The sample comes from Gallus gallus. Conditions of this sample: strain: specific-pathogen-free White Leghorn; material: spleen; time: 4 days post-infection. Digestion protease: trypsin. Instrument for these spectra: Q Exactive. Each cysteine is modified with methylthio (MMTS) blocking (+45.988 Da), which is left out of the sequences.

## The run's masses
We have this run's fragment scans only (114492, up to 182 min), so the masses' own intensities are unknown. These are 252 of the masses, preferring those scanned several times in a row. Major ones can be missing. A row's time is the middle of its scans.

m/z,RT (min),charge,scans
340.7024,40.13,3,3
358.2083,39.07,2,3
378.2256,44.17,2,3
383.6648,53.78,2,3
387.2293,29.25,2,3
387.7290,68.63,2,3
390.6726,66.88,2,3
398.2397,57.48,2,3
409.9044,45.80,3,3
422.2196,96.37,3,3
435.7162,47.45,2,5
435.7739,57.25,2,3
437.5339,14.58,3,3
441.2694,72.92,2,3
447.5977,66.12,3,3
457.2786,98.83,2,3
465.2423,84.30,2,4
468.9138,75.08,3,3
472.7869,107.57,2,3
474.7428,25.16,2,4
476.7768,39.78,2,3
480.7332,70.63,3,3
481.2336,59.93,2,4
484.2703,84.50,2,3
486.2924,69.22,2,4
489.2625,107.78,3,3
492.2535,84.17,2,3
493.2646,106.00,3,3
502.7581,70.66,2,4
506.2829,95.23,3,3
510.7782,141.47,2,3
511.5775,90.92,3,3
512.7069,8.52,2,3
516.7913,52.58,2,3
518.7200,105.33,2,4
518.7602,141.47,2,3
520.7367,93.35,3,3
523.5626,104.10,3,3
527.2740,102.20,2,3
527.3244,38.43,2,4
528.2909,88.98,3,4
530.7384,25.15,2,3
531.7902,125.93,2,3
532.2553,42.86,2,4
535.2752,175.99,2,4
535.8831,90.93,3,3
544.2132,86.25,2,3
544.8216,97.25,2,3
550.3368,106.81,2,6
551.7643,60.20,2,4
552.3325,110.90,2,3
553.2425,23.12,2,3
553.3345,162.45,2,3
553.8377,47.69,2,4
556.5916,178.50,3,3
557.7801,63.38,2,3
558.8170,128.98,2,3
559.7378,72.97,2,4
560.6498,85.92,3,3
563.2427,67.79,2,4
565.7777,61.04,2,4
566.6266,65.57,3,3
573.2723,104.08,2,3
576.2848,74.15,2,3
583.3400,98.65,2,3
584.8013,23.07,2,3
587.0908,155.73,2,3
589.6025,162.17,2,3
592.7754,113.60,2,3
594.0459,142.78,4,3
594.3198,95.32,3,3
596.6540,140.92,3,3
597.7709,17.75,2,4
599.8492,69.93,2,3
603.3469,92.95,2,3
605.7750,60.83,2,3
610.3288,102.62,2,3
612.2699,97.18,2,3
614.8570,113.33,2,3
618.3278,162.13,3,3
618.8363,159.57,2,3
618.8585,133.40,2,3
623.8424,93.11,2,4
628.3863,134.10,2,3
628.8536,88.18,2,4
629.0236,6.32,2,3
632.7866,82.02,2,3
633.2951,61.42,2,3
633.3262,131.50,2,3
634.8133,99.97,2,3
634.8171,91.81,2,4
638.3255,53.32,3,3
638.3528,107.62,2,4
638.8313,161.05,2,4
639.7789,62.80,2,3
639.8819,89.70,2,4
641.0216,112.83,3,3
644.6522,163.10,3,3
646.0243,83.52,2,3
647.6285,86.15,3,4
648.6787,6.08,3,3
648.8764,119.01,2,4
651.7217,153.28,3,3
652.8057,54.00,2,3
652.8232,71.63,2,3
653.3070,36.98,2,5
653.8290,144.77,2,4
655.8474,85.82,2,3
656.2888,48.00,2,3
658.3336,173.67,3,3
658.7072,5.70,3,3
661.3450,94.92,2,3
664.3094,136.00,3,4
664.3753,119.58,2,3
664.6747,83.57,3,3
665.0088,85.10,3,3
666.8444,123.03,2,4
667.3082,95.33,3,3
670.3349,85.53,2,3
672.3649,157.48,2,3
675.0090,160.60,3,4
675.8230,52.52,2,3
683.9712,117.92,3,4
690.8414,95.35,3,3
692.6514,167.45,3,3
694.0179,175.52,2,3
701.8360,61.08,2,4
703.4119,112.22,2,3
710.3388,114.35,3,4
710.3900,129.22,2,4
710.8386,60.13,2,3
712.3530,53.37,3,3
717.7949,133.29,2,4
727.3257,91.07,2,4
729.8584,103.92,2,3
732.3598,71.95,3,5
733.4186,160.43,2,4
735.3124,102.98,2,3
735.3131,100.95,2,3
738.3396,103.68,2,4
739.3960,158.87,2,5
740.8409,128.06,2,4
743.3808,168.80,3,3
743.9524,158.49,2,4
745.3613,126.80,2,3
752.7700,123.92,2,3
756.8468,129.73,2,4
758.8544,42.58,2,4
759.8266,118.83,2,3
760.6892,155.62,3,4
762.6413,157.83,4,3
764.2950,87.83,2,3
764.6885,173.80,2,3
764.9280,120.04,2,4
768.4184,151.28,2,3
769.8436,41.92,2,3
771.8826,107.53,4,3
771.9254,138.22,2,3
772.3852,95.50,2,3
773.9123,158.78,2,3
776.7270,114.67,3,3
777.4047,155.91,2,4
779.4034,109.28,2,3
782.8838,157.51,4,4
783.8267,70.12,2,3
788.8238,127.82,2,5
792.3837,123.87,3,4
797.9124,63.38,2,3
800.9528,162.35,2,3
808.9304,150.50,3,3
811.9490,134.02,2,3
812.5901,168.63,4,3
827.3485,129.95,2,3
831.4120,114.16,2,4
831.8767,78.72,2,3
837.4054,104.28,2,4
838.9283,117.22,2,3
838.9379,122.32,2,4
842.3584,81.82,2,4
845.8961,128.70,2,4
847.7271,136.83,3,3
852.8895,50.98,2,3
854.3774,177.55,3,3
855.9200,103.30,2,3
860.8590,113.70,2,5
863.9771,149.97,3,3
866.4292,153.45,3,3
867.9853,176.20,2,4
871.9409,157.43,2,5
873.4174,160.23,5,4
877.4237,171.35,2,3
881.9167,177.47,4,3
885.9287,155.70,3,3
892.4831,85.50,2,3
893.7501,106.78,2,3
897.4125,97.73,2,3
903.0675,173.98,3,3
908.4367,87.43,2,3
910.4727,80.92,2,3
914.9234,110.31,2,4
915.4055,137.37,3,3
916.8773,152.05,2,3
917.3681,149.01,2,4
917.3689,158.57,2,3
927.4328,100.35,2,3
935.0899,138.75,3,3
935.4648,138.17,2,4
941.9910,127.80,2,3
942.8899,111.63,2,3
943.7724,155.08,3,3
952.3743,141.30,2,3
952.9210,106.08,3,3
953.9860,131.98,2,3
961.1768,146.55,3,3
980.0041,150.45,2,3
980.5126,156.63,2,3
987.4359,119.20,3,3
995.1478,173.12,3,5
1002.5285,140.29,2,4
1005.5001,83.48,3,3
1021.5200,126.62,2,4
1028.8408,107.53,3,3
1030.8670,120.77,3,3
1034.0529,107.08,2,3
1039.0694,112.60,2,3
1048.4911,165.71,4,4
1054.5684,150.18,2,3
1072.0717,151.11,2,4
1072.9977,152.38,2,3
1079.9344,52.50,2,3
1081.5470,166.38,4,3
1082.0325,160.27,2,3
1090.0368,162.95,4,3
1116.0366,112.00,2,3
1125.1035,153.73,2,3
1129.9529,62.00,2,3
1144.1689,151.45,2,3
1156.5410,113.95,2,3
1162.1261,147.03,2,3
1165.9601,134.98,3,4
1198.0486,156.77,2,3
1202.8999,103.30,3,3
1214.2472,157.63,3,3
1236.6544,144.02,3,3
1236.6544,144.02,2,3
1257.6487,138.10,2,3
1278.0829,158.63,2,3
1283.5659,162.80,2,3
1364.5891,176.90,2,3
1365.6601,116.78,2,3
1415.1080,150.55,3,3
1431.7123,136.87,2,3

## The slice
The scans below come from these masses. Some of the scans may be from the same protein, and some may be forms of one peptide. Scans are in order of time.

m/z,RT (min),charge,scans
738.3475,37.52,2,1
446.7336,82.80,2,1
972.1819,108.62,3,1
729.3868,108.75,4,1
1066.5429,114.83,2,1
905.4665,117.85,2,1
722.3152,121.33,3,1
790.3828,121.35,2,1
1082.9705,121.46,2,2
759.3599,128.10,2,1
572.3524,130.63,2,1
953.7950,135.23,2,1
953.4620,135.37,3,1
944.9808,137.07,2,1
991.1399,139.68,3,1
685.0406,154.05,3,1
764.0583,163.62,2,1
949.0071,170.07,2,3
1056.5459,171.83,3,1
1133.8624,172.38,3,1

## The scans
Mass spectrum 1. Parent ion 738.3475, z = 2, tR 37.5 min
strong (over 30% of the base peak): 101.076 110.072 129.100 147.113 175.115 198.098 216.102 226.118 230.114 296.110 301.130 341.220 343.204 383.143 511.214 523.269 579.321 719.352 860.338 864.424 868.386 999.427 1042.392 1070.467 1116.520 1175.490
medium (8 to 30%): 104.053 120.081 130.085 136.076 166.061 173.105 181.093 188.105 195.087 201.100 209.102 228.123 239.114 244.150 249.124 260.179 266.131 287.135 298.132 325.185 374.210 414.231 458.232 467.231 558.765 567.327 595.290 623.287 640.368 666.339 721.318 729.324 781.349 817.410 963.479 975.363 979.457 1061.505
Marked peaks: 110.072 immonium H | 147.113 y1 | 216.102 b2 | 383.143 y3 | 296.110 y2 | 1116.520 y9 | 341.220 internal QLV | 864.424 b8 | 558.765 y9++ | 979.457 y8 | 287.135 b3 | 130.085 y1-NH3 | 188.105 a2 | 595.290 a6 | 623.287 b6
Best hit: NTAAHQQLVQSCK via the M+2 peak
Est. probability: 90%
From: Talin 2 (TLN2, A0A8V0ZT95)

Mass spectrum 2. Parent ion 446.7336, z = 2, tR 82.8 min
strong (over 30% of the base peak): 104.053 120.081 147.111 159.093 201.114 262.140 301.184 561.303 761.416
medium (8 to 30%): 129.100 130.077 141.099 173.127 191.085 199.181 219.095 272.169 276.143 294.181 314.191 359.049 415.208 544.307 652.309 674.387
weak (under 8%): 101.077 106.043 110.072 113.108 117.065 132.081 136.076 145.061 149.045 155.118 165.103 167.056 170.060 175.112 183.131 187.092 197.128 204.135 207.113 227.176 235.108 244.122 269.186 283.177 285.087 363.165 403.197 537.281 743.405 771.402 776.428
Marked peaks: 104.053 immonium M | 262.140 y2 | 159.093 immonium W | 147.111 y1 | 761.416 y6 | 561.303 y4 | 191.085 a2 | 674.387 y5 | 199.181 internal II-CO | 227.176 internal II | 743.405 y6-H2O
Best hit: MSIIWDK
Est. probability: 95%
From: Dihydropyrimidinase-related protein 2 (DPYSL2, Q90635)

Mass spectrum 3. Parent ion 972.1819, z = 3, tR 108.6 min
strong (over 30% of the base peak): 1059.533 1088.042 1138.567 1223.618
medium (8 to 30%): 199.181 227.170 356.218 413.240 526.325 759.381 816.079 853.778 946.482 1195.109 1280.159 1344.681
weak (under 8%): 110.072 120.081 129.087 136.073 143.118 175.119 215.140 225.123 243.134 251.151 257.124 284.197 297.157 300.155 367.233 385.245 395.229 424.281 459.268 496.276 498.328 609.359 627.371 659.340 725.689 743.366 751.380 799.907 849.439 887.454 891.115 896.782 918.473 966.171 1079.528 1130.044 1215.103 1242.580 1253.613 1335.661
Marked peaks: 1138.567 y21++ | 1088.042 y20++ | 1223.618 y23++ | 1059.533 y19++ | 1280.159 y24++ | 1195.109 y22++ | 1344.681 y25++ | 356.218 b3 | 946.482 y17++ | 199.181 a2 | 853.778 y24+++ | 526.325 b5 | 413.240 internal LELG | 243.134 internal LE | 1215.103 y23-NH3++ | 849.439 y15++ | 175.119 y1 | 1335.661 y25-H2O++ | 799.907 y14++ | 1130.044 y21-NH3++ | 743.366 y13++ | 966.171 prec-H2O+++ | 498.328 a5 | 284.197 internal LGI | 459.268 y4 | 1079.528 y20-NH3++ | 1242.580 y11 | 385.245 internal LGIT | 215.140 internal IT | 659.340 y6 | 300.155 internal ELG | 887.454 y8 | 110.072 immonium H | 225.123 internal LE-H2O
Best hit: ILELGITGPEGHVLSRPEEVEAEAVNR
Est. probability: 99%
From: Dihydropyrimidinase-related protein 2 (DPYSL2, Q90635)

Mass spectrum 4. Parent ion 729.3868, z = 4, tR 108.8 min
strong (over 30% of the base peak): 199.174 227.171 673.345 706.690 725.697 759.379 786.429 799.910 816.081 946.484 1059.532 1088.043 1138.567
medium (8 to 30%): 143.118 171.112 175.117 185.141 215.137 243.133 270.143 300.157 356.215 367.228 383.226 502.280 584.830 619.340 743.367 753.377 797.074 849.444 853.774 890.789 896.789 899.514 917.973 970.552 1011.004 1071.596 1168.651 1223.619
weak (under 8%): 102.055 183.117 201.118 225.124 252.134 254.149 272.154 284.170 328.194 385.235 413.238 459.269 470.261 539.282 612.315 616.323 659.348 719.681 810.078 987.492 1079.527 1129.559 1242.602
The same neutral mass as scan 3, in a different charge state and at about the same time. Recurring here: that scan's y14++, y15++, y17++, y19++, y20++, y21++, y23++ and y24+++.
Marked peaks: 759.379 y21+++ | 1138.567 y21++ | 1088.043 y20++ | 725.697 y20+++ | 816.081 y23+++ | 1059.532 y19++ | 706.690 y19+++ | 946.484 y17++ | 799.910 y14++ | 849.444 y15++ | 853.774 y24+++ | 356.215 b3 | 917.973 y16++ | 215.137 internal IT | 1223.619 y23++ | 243.133 internal LE | 797.074 y22+++ | 143.118 internal LG-CO | 743.367 y13++ | 300.157 internal ELG | 175.117 y1 | 171.112 internal LG | 896.789 y25+++ | 1011.004 y18++ | 1129.559 y21-H2O++ | 1242.602 y11 | 225.124 internal LE-H2O | 413.238 internal LELG | 1079.527 y20-NH3++ | 459.269 y4 | 612.315 y16+++ | 659.348 y6 | 102.055 immonium E
Best hit: ILELGITGPEGHVLSRPEEVEAEAVNR
Est. probability: 99%
From: Dihydropyrimidinase-related protein 2 (DPYSL2, Q90635)

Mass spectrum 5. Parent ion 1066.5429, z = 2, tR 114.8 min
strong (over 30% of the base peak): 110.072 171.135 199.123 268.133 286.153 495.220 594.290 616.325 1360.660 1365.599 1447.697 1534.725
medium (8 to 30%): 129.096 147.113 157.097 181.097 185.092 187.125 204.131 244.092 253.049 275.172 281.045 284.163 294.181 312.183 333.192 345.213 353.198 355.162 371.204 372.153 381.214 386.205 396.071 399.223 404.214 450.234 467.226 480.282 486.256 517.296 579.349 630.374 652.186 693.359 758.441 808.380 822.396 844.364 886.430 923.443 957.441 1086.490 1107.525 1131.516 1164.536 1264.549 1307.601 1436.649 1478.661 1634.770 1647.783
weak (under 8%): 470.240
Marked peaks: 1534.725 y14 | 1360.660 y12 | 1447.697 y13 | 404.214 y4 | 1164.536 y10 | 923.443 y17++ | 275.172 y3 | 284.163 internal VSP | 147.113 y1 | 517.296 y5 | 399.223 internal SPTI | 204.131 y2 | 386.205 y4-H2O | 758.441 y7 | 1647.783 y15 | 630.374 y6 | 486.256 internal PTISS | 579.349 b6-H2O
Best hit: VVSPTISSPVCQEQLIEAGK via the M+1 peak
Est. probability: 99%
From: Talin 2 (TLN2, A0A8V0ZT95)

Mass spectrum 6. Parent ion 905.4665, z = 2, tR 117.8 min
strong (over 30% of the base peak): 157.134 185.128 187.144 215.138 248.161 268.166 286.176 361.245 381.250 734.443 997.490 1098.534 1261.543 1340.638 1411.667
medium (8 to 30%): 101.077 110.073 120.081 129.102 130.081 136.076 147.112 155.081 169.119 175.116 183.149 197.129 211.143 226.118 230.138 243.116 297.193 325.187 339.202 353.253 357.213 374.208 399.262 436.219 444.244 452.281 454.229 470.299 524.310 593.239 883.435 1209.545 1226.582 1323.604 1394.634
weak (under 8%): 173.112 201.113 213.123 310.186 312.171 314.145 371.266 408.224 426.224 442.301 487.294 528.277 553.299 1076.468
Marked peaks: 268.166 b3-H2O | 286.176 b3 | 185.128 b2 | 248.161 y2 | 157.134 a2 | 734.443 y6 | 187.144 internal IT-CO | 1411.667 y12 | 1098.534 y9 | 1340.638 y11 | 215.138 internal IT | 381.250 b4-H2O | 361.245 y3 | 997.490 y8 | 147.112 y1 | 524.310 y4 | 129.102 y1-H2O | 136.076 immonium Y | 883.435 y7 | 1226.582 y10 | 374.208 internal PLY | 1394.634 y12-NH3 | 1323.604 y11-NH3 | 399.262 b4 | 1209.545 y10-NH3 | 197.129 internal IT-H2O | 211.143 internal PL | 183.149 internal PL-CO | 452.281 b5-H2O | 470.299 b5 | 314.145 internal ANQ | 371.266 a4 | 1076.468 b10 | 487.294 internal PLYI | 442.301 a5
Best hit: AITIANQTNCPLYITK
Est. probability: 99%
From: Dihydropyrimidinase-related protein 2 (DPYSL2, Q90635)

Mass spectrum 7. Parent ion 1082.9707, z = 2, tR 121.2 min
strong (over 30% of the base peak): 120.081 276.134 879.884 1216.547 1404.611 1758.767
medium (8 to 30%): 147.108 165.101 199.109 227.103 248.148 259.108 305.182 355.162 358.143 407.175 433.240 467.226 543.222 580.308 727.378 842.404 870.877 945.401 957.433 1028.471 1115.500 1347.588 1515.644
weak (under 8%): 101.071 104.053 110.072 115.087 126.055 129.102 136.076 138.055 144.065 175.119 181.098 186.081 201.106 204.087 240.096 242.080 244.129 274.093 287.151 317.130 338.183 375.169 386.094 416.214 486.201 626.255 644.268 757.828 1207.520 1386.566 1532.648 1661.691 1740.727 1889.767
Marked peaks: 276.134 b2 | 120.081 immonium F | 879.884 y16++ | 1404.611 y13 | 1758.767 y16 | 1216.547 y11 | 1115.500 y10 | 355.162 internal PEQ | 227.103 internal PE | 945.401 y17++ | 305.182 y3 | 1028.471 y9 | 870.877 y16-H2O++ | 727.378 y6 | 580.308 y5 | 957.433 y8 | 433.240 y4 | 1515.644 y14-NH3 | 842.404 y7 | 259.108 b2-NH3 | 199.109 internal PE-CO | 1347.588 y12 | 407.175 b3 | 543.222 internal PEQGM | 358.143 internal MPE | 757.828 y14-H2O++ | 416.214 y4-NH3 | 129.102 y1-H2O | 101.071 immonium Q | 104.053 immonium M | 486.201 internal QMPE | 644.268 internal PEQGMT | 317.130 internal QGM
Best hit: FQMPEQGMTSADDFFQGTK
Est. probability: 99%
From: Dihydropyrimidinase-related protein 2 (DPYSL2, Q90635)

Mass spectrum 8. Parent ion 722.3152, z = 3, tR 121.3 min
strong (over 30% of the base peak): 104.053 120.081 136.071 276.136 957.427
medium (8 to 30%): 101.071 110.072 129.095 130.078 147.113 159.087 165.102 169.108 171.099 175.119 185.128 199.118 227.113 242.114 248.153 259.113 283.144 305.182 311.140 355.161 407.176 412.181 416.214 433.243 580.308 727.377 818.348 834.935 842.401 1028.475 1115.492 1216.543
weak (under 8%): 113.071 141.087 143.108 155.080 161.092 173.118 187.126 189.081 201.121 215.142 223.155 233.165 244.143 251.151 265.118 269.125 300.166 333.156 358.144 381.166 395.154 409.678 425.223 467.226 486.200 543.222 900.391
Same neutral mass as scan 7, in a different charge state and at about the same time. The peaks in common include that scan's y4, y5, y6, y7, y8, y9, y10 and y11.
Marked peaks: 120.081 immonium F | 276.136 b2 | 957.427 y8 | 104.053 immonium M | 1115.492 y10 | 1028.475 y9 | 818.348 b7 | 305.182 y3 | 727.377 y6 | 147.113 y1 | 1216.543 y11 | 842.401 y7 | 580.308 y5 | 101.071 immonium Q | 355.161 internal PEQ | 433.243 y4 | 259.113 b2-NH3 | 412.181 internal PEQG | 407.176 b3 | 416.214 y4-NH3 | 543.222 internal PEQGM | 486.200 internal QMPE | 358.144 internal MPE | 333.156 internal FQG
Best hit: FQMPEQGMTSADDFFQGTK
Est. probability: 99%
From: Dihydropyrimidinase-related protein 2 (DPYSL2, Q90635)

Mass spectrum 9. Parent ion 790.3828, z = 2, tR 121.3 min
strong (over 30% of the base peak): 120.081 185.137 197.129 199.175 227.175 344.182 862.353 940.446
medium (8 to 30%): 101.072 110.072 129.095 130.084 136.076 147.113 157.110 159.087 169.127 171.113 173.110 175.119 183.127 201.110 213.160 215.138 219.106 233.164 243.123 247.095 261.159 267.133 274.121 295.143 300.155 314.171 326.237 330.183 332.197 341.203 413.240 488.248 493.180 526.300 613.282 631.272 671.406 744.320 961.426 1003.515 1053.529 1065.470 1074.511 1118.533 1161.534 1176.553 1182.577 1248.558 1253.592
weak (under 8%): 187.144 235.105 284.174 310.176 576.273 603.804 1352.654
Marked peaks: 862.353 y7 | 120.081 immonium F | 101.072 immonium Q | 233.164 a2 | 175.119 y1 | 961.426 y8 | 261.159 b2 | 157.110 y1-H2O | 1074.511 y9 | 1161.534 y10 | 1248.558 y11 | 332.197 b3 | 488.248 y4
Best hit: FLASSLVPQCPTDR
Est. probability: 99%
From: sphingomyelin phosphodiesterase (LOC121108934, A0A8V0X7P6)

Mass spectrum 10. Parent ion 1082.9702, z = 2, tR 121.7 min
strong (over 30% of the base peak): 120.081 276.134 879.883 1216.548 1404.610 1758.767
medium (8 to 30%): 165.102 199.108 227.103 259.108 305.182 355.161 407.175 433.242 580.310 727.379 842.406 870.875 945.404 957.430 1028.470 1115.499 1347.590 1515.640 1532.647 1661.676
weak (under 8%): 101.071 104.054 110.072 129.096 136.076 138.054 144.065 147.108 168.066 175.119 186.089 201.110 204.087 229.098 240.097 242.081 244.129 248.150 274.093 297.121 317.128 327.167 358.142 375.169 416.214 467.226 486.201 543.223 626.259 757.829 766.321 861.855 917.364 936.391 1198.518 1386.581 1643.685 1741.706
Same precursor as scan 7. Shared peaks include scan 7's y9, y10, y11, y12, y13, y16, y16++ and y17++.
Marked peaks: 276.134 b2 | 120.081 immonium F | 1404.610 y13 | 1216.548 y11 | 879.883 y16++ | 1758.767 y16 | 1115.499 y10 | 355.161 internal PEQ | 227.103 internal PE | 727.379 y6 | 305.182 y3 | 259.108 b2-NH3 | 1028.470 y9 | 842.406 y7 | 945.404 y17++ | 580.310 y5 | 957.430 y8 | 1515.640 y14-NH3 | 870.875 y16-H2O++ | 433.242 y4 | 407.175 b3 | 1347.590 y12 | 199.108 internal PE-CO | 358.142 internal MPE | 543.223 internal PEQGM | 416.214 y4-NH3 | 486.201 internal QMPE | 757.829 y14-H2O++ | 101.071 immonium Q | 104.054 immonium M | 317.128 internal QGM | 229.098 internal MP | 186.089 internal QG
Best hit: FQMPEQGMTSADDFFQGTK
Est. probability: 99%
From: Dihydropyrimidinase-related protein 2 (DPYSL2, Q90635)

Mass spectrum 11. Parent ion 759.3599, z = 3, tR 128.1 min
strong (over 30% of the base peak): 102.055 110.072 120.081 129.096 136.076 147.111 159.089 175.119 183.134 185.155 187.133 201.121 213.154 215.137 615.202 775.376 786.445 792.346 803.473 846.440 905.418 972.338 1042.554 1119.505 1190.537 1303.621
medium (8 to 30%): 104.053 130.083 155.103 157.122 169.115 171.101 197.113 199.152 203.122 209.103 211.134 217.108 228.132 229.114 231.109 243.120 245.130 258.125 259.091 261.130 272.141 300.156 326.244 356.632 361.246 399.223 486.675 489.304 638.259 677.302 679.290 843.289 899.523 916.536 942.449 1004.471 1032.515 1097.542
Marked peaks: 147.111 y1 | 972.338 b9 | 110.072 immonium H | 786.445 y7-NH3 | 102.055 immonium E | 615.202 b6 | 803.473 y7 | 843.289 b8 | 899.523 y8-NH3 | 916.536 y8 | 104.053 immonium M | 361.246 y3 | 209.103 b2 | 356.632 b7++ | 489.304 y4 | 486.675 b9++
Best hit: AHEACGPMEIDSALNTVQTLK via the M+2 peak
Est. probability: 99%
From: Talin 2 (TLN2, A0A8V0ZT95)

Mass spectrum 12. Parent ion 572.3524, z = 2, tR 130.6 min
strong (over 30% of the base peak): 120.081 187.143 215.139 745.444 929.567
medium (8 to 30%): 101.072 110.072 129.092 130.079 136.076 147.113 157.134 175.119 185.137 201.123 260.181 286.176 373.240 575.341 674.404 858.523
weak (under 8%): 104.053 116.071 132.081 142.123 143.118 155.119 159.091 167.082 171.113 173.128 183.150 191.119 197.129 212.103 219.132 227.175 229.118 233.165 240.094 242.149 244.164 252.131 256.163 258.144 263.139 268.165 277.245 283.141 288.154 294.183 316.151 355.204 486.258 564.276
Marked peaks: 187.143 a2 | 215.139 b2 | 929.567 y9 | 745.444 y7 | 286.176 b3 | 147.113 y1 | 858.523 y8 | 575.341 y5 | 674.404 y6 | 201.123 internal DL-CO | 143.118 internal AV-CO | 316.151 internal SDL | 171.113 internal AV | 229.118 internal DL | 227.175 internal LL | 197.129 b2-H2O | 268.165 b3-H2O | 258.144 internal AVS
Best hit: TLAIAVSDLLK
Est. probability: 99%
From: Talin 2 (TLN2, A0A8V0ZT95)

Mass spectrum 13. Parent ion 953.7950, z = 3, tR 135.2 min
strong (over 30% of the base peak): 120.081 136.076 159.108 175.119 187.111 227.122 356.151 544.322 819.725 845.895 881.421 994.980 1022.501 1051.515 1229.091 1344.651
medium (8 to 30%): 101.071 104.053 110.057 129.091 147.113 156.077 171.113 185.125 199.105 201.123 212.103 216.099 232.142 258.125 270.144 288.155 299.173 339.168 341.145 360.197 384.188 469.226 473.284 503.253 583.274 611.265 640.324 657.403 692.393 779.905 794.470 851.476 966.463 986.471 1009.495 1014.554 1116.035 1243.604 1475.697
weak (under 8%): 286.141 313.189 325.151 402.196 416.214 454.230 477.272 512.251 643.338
Marked peaks: 1229.091 y23++ | 994.980 y19++ | 187.111 b2 | 544.322 y5 | 136.076 immonium Y | 845.895 y15++ | 1344.651 y12 | 1051.515 y20++ | 175.119 y1 | 881.421 y16++ | 1014.554 y9 | 1116.035 y21++ | 216.099 internal TN | 1243.604 y11 | 270.144 b3-H2O | 360.197 y3 | 1475.697 y13 | 966.463 y18++ | 851.476 y8 | 101.071 immonium Q | 473.284 y4 | 232.142 y2 | 288.155 b3 | 171.113 internal LG | 469.226 internal PEEL | 657.403 y6 | 384.188 b4-H2O | 986.471 y19-NH3++ | 341.145 internal NPE | 794.470 y7 | 212.103 internal NP | 104.053 immonium M | 201.123 internal VT | 583.274 internal PEELGG | 299.173 internal LQG | 611.265 b6-NH3 | 402.196 b4
Best hit: SVTNPEELGGLASQMTNDYGHLALQGR via the M+1 peak
Est. probability: 99%
From: Talin 2 (TLN2, A0A8V0ZT95)

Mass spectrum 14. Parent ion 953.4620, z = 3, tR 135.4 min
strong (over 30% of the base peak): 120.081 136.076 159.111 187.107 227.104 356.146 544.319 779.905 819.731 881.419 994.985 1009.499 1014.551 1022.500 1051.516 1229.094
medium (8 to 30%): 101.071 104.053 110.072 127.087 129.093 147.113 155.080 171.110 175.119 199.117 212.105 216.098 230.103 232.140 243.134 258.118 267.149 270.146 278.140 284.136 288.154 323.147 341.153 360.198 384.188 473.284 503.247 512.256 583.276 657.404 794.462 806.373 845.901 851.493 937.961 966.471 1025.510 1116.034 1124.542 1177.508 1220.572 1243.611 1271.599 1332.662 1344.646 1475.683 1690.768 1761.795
Marked peaks: 1229.094 y23++ | 159.111 a2 | 994.985 y19++ | 187.107 b2 | 356.146 internal PEE | 1051.516 y20++ | 544.319 y5 | 1014.551 y9 | 227.104 internal PE | 136.076 immonium Y | 881.419 y16++ | 216.098 internal TN | 966.471 y18++ | 1344.646 y12 | 657.404 y6 | 175.119 y1 | 1690.768 y15 | 1116.034 y21++ | 851.493 y8 | 360.198 y3 | 845.901 y15++ | 1243.611 y11 | 232.140 y2 | 473.284 y4 | 288.154 b3 | 270.146 b3-H2O | 104.053 immonium M | 110.072 immonium H | 384.188 b4-H2O | 1475.683 y13 | 1220.572 y23-NH3++ | 101.071 immonium Q | 937.961 y17++ | 794.462 y7 | 243.134 internal EL
Best hit: SVTNPEELGGLASQMTNDYGHLALQGR
Est. probability: 99%
From: Talin 2 (TLN2, A0A8V0ZT95)

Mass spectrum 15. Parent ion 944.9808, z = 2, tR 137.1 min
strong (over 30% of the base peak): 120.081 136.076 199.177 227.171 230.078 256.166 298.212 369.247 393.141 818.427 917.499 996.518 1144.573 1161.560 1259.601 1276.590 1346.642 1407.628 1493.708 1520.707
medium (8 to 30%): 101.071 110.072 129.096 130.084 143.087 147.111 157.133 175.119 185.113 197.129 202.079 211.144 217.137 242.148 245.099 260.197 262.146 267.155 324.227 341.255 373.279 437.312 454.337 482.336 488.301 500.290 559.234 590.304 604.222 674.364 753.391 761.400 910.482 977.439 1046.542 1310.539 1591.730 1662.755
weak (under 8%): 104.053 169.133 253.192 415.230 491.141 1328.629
Marked peaks: 1407.628 y13 | 227.171 b2 | 298.212 b3 | 818.427 y8 | 369.247 b4 | 199.177 a2 | 1276.590 y12 | 256.166 internal LAA | 1520.707 y14 | 917.499 y9 | 1161.560 y11 | 341.255 a4 | 147.111 y1 | 674.364 y6 | 1046.542 y10 | 761.400 y7 | 488.301 y4 | 1591.730 y15 | 482.336 b5 | 454.337 a5 | 260.197 y2 | 373.279 y3 | 130.084 y1-NH3 | 104.053 immonium M | 491.141 internal MDDE
Best hit: LLAALMDDEVGSGEDLLK
Est. probability: 99%
From: Talin 2 (TLN2, A0A8V0ZT95)

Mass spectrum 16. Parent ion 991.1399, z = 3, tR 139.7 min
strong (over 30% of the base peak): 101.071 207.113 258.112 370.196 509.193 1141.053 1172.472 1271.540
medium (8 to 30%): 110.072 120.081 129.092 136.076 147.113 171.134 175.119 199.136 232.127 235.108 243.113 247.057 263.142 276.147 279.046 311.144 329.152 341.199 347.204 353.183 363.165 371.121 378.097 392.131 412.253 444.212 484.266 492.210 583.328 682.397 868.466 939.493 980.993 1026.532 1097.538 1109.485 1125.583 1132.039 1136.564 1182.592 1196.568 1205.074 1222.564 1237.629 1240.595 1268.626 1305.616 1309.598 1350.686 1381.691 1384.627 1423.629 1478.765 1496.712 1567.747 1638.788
Marked peaks: 101.071 immonium Q | 207.113 a2 | 1141.053 y22++ | 1240.595 y24++ | 1268.626 y12 | 484.266 y4 | 868.466 y8 | 120.081 immonium F | 1196.568 y23-NH3++ | 1026.532 y10 | 1638.788 y16 | 235.108 b2 | 1205.074 y23++ | 175.119 y1 | 1136.564 y11-H2O | 1097.538 y21++ | 939.493 y9 | 492.210 b4 | 363.165 b3 | 347.204 y3 | 1381.691 y13 | 110.072 immonium H | 682.397 y6 | 1132.039 y22-H2O++ | 583.328 y5
Best hit: SFQEAQSELNQAAADLNQSAGEVVHATR
Est. probability: 99%
From: Talin 2 (TLN2, A0A8V0ZT95)

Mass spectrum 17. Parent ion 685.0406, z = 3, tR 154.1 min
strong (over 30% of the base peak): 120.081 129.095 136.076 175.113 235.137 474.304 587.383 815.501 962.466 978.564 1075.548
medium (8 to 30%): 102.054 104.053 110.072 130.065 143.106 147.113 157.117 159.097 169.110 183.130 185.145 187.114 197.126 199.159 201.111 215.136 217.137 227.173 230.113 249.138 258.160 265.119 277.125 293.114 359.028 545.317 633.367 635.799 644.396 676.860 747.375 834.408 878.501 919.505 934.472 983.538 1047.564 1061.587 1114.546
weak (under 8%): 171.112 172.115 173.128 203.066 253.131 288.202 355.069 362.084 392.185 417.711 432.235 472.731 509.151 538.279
Marked peaks: 136.076 immonium Y | 962.466 b8 | 978.564 y8 | 120.081 immonium F | 587.383 y5 | 1075.548 b9 | 815.501 y7 | 474.304 y4 | 747.375 b6 | 293.114 internal YE | 934.472 a8 | 834.408 b7 | 102.054 immonium E | 545.317 b4 | 265.119 internal YE-CO | 538.279 b9++ | 288.202 y2 | 203.066 internal SD | 432.235 b3 | 417.711 b7++ | 472.731 b8-H2O++
Best hit: RFQLSDSQIYEVLSVIR
Est. probability: 99%
From: Dihydropyrimidinase-related protein 2 (DPYSL2, Q90635)

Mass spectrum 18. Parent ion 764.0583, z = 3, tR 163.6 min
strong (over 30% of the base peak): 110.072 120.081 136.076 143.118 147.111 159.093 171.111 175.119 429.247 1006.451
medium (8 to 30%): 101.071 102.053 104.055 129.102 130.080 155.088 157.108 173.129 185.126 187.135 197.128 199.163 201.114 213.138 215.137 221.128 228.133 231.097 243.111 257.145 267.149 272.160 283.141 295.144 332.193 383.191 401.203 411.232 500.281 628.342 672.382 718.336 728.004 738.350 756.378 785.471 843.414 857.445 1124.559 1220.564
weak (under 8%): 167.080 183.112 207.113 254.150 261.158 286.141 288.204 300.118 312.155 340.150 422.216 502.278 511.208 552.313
Marked peaks: 429.247 y4 | 171.111 b2 | 143.118 a2 | 147.111 y1 | 1006.451 y9 | 101.071 immonium Q | 857.445 y8 | 1220.564 y11 | 500.281 y5 | 283.141 internal PGQ | 129.102 y1-H2O | 843.414 b8 | 628.342 y6 | 102.053 immonium E | 411.232 y4-H2O | 332.193 y3 | 272.160 b3 | 383.191 b4-H2O | 401.203 b4 | 254.150 b3-H2O
Best hit: AVTESINQLITLCTQQAPGQK via the M+1 peak
Est. probability: 99%
From: Talin 2 (TLN2, A0A8V0ZT95)

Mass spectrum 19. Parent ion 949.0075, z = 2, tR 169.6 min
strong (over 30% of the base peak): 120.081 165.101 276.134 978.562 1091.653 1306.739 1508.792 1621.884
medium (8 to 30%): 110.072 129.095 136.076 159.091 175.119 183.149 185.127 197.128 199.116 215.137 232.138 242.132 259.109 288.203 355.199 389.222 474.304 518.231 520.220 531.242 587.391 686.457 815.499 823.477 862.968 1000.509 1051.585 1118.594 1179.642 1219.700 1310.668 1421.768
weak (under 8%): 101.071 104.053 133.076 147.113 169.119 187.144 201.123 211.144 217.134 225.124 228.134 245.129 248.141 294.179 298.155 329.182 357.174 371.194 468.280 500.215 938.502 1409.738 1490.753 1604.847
Relative to scan 17, this peptide measures about 156.10 Da lighter. The peaks in common include scan 17's y2, y4, y5, y7 and y8. Moved by the same mass: scan 17's b3 to 276.134 (b2 here), b4 to 389.222 (b3 here).
Marked peaks: 120.081 immonium F | 276.134 b2 | 1508.792 y13 | 978.562 y8 | 1621.884 y14 | 1091.653 y9 | 1306.739 y11 | 1421.768 y12 | 175.119 y1 | 815.499 y7 | 1219.700 y10 | 259.109 b2-NH3 | 474.304 y4 | 587.391 y5 | 686.457 y6 | 389.222 b3 | 136.076 immonium Y | 288.203 y2 | 101.071 immonium Q | 1604.847 y14-NH3 | 201.123 internal LS | 329.182 internal QLS | 248.141 a2
Best hit: FQLSDSQIYEVLSVIR
Est. probability: 99%
From: Dihydropyrimidinase-related protein 2 (DPYSL2, Q90635)

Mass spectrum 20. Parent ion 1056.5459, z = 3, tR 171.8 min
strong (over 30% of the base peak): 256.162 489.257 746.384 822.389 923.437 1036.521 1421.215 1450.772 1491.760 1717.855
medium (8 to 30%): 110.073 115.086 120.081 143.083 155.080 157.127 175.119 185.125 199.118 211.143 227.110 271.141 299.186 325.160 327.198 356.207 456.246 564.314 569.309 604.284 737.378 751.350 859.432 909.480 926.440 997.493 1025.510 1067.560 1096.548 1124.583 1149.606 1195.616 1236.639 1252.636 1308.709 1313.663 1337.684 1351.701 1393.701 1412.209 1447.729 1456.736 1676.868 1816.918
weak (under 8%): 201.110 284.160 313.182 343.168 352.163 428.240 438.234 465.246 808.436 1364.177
Marked peaks: 1717.855 y15 | 923.437 y7 | 746.384 y13++ | 1491.760 y13 | 1036.521 y8 | 1421.215 y26++ | 1450.772 b15 | 489.257 y3 | 822.389 y6 | 1456.736 y27++ | 143.083 b2 | 1816.918 y16 | 751.350 y5 | 1351.701 b14 | 1236.639 y10 | 1149.606 y9 | 737.378 y13-H2O++ | 175.119 y1 | 1676.868 b17 | 859.432 y15++ | 115.086 a2 | 110.073 immonium H | 155.080 internal PG | 604.284 y4 | 1412.209 y26-H2O++ | 1252.636 b13 | 120.081 immonium F | 1337.684 y11 | 1313.663 y23++ | 1447.729 y27-H2O++ | 456.246 internal PGTSL | 465.246 internal IDHV | 352.163 internal DHV
Best hit: AALAGGTTMIIDHVVPEPGTSLLTAFDQWR
Est. probability: 99%
From: Dihydropyrimidinase-related protein 2 (DPYSL2, Q90635)

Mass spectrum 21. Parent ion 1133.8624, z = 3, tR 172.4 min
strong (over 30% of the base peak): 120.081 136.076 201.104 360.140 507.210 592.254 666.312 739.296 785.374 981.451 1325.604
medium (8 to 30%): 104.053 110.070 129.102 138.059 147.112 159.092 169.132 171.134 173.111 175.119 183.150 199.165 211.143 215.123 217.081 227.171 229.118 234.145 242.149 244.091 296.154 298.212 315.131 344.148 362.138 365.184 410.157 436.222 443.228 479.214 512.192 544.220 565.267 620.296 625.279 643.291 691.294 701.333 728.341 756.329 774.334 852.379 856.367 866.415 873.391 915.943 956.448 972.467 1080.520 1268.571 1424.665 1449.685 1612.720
Marked peaks: 1325.604 y13 | 981.451 y9 | 666.312 y6 | 1080.520 y10 | 1424.665 y14 | 873.391 b8 | 1268.571 y12 | 643.291 b6 | 234.145 y2 | 774.334 b7 | 436.222 y4 | 1612.720 y16 | 866.415 y8 | 104.053 immonium M | 147.112 y1 | 129.102 y1-H2O | 565.267 y5 | 365.184 y3 | 315.131 internal NEA | 956.448 b9-H2O | 756.329 b7-H2O | 625.279 b6-H2O | 512.192 b5-H2O
Best hit: EAVDDIMVTLNEAASEVGMVGGMVDSITEAMSK
Est. probability: 99%
From: Talin 2 (TLN2, A0A8V0ZT95)

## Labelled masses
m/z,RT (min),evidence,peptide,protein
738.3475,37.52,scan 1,NTAAHQQLVQSCK via the M+2 peak,TLN2
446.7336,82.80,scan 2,MSIIWDK,DPYSL2
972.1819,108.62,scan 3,ILELGITGPEGHVLSRPEEVEAEAVNR,DPYSL2
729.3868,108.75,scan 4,ILELGITGPEGHVLSRPEEVEAEAVNR,DPYSL2
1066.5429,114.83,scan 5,VVSPTISSPVCQEQLIEAGK via the M+1 peak,TLN2
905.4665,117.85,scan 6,AITIANQTNCPLYITK,DPYSL2
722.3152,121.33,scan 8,FQMPEQGMTSADDFFQGTK,DPYSL2
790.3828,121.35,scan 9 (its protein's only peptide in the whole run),FLASSLVPQCPTDR,sphingomyelin phosphodiesterase (A0A8V0X7P6) (rests on one peptide)
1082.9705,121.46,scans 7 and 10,FQMPEQGMTSADDFFQGTK,DPYSL2
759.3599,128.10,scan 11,AHEACGPMEIDSALNTVQTLK via the M+2 peak,TLN2
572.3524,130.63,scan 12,TLAIAVSDLLK,TLN2
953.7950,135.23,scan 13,SVTNPEELGGLASQMTNDYGHLALQGR via the M+1 peak,TLN2
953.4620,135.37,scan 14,SVTNPEELGGLASQMTNDYGHLALQGR,TLN2
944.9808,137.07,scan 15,LLAALMDDEVGSGEDLLK,TLN2
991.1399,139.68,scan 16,SFQEAQSELNQAAADLNQSAGEVVHATR,TLN2
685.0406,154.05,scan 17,RFQLSDSQIYEVLSVIR,DPYSL2
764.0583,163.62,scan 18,AVTESINQLITLCTQQAPGQK via the M+1 peak,TLN2
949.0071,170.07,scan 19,FQLSDSQIYEVLSVIR,DPYSL2
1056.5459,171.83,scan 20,AALAGGTTMIIDHVVPEPGTSLLTAFDQWR,DPYSL2
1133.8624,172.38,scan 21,EAVDDIMVTLNEAASEVGMVGGMVDSITEAMSK,TLN2

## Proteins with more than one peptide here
- Scans 1, 5, 11, 12, 13, 14, 15, 16, 18 and 21: 9 peptides of Talin 2 (TLN2, A0A8V0ZT95). These scans cover residues 596-613, 617-627, 725-744, 947-959, 1043-1063, 1236-1263, 1343-1363, 1806-1838 and 1876-1902 of its 2542 residues.
- Scans 2, 3, 4, 6, 7, 8, 10, 17, 19 and 20: 7 peptides of Dihydropyrimidinase-related protein 2 (DPYSL2, Q90635). These scans cover residues 76-124, 173-189, 212-254 and 362-368 of its 572 residues.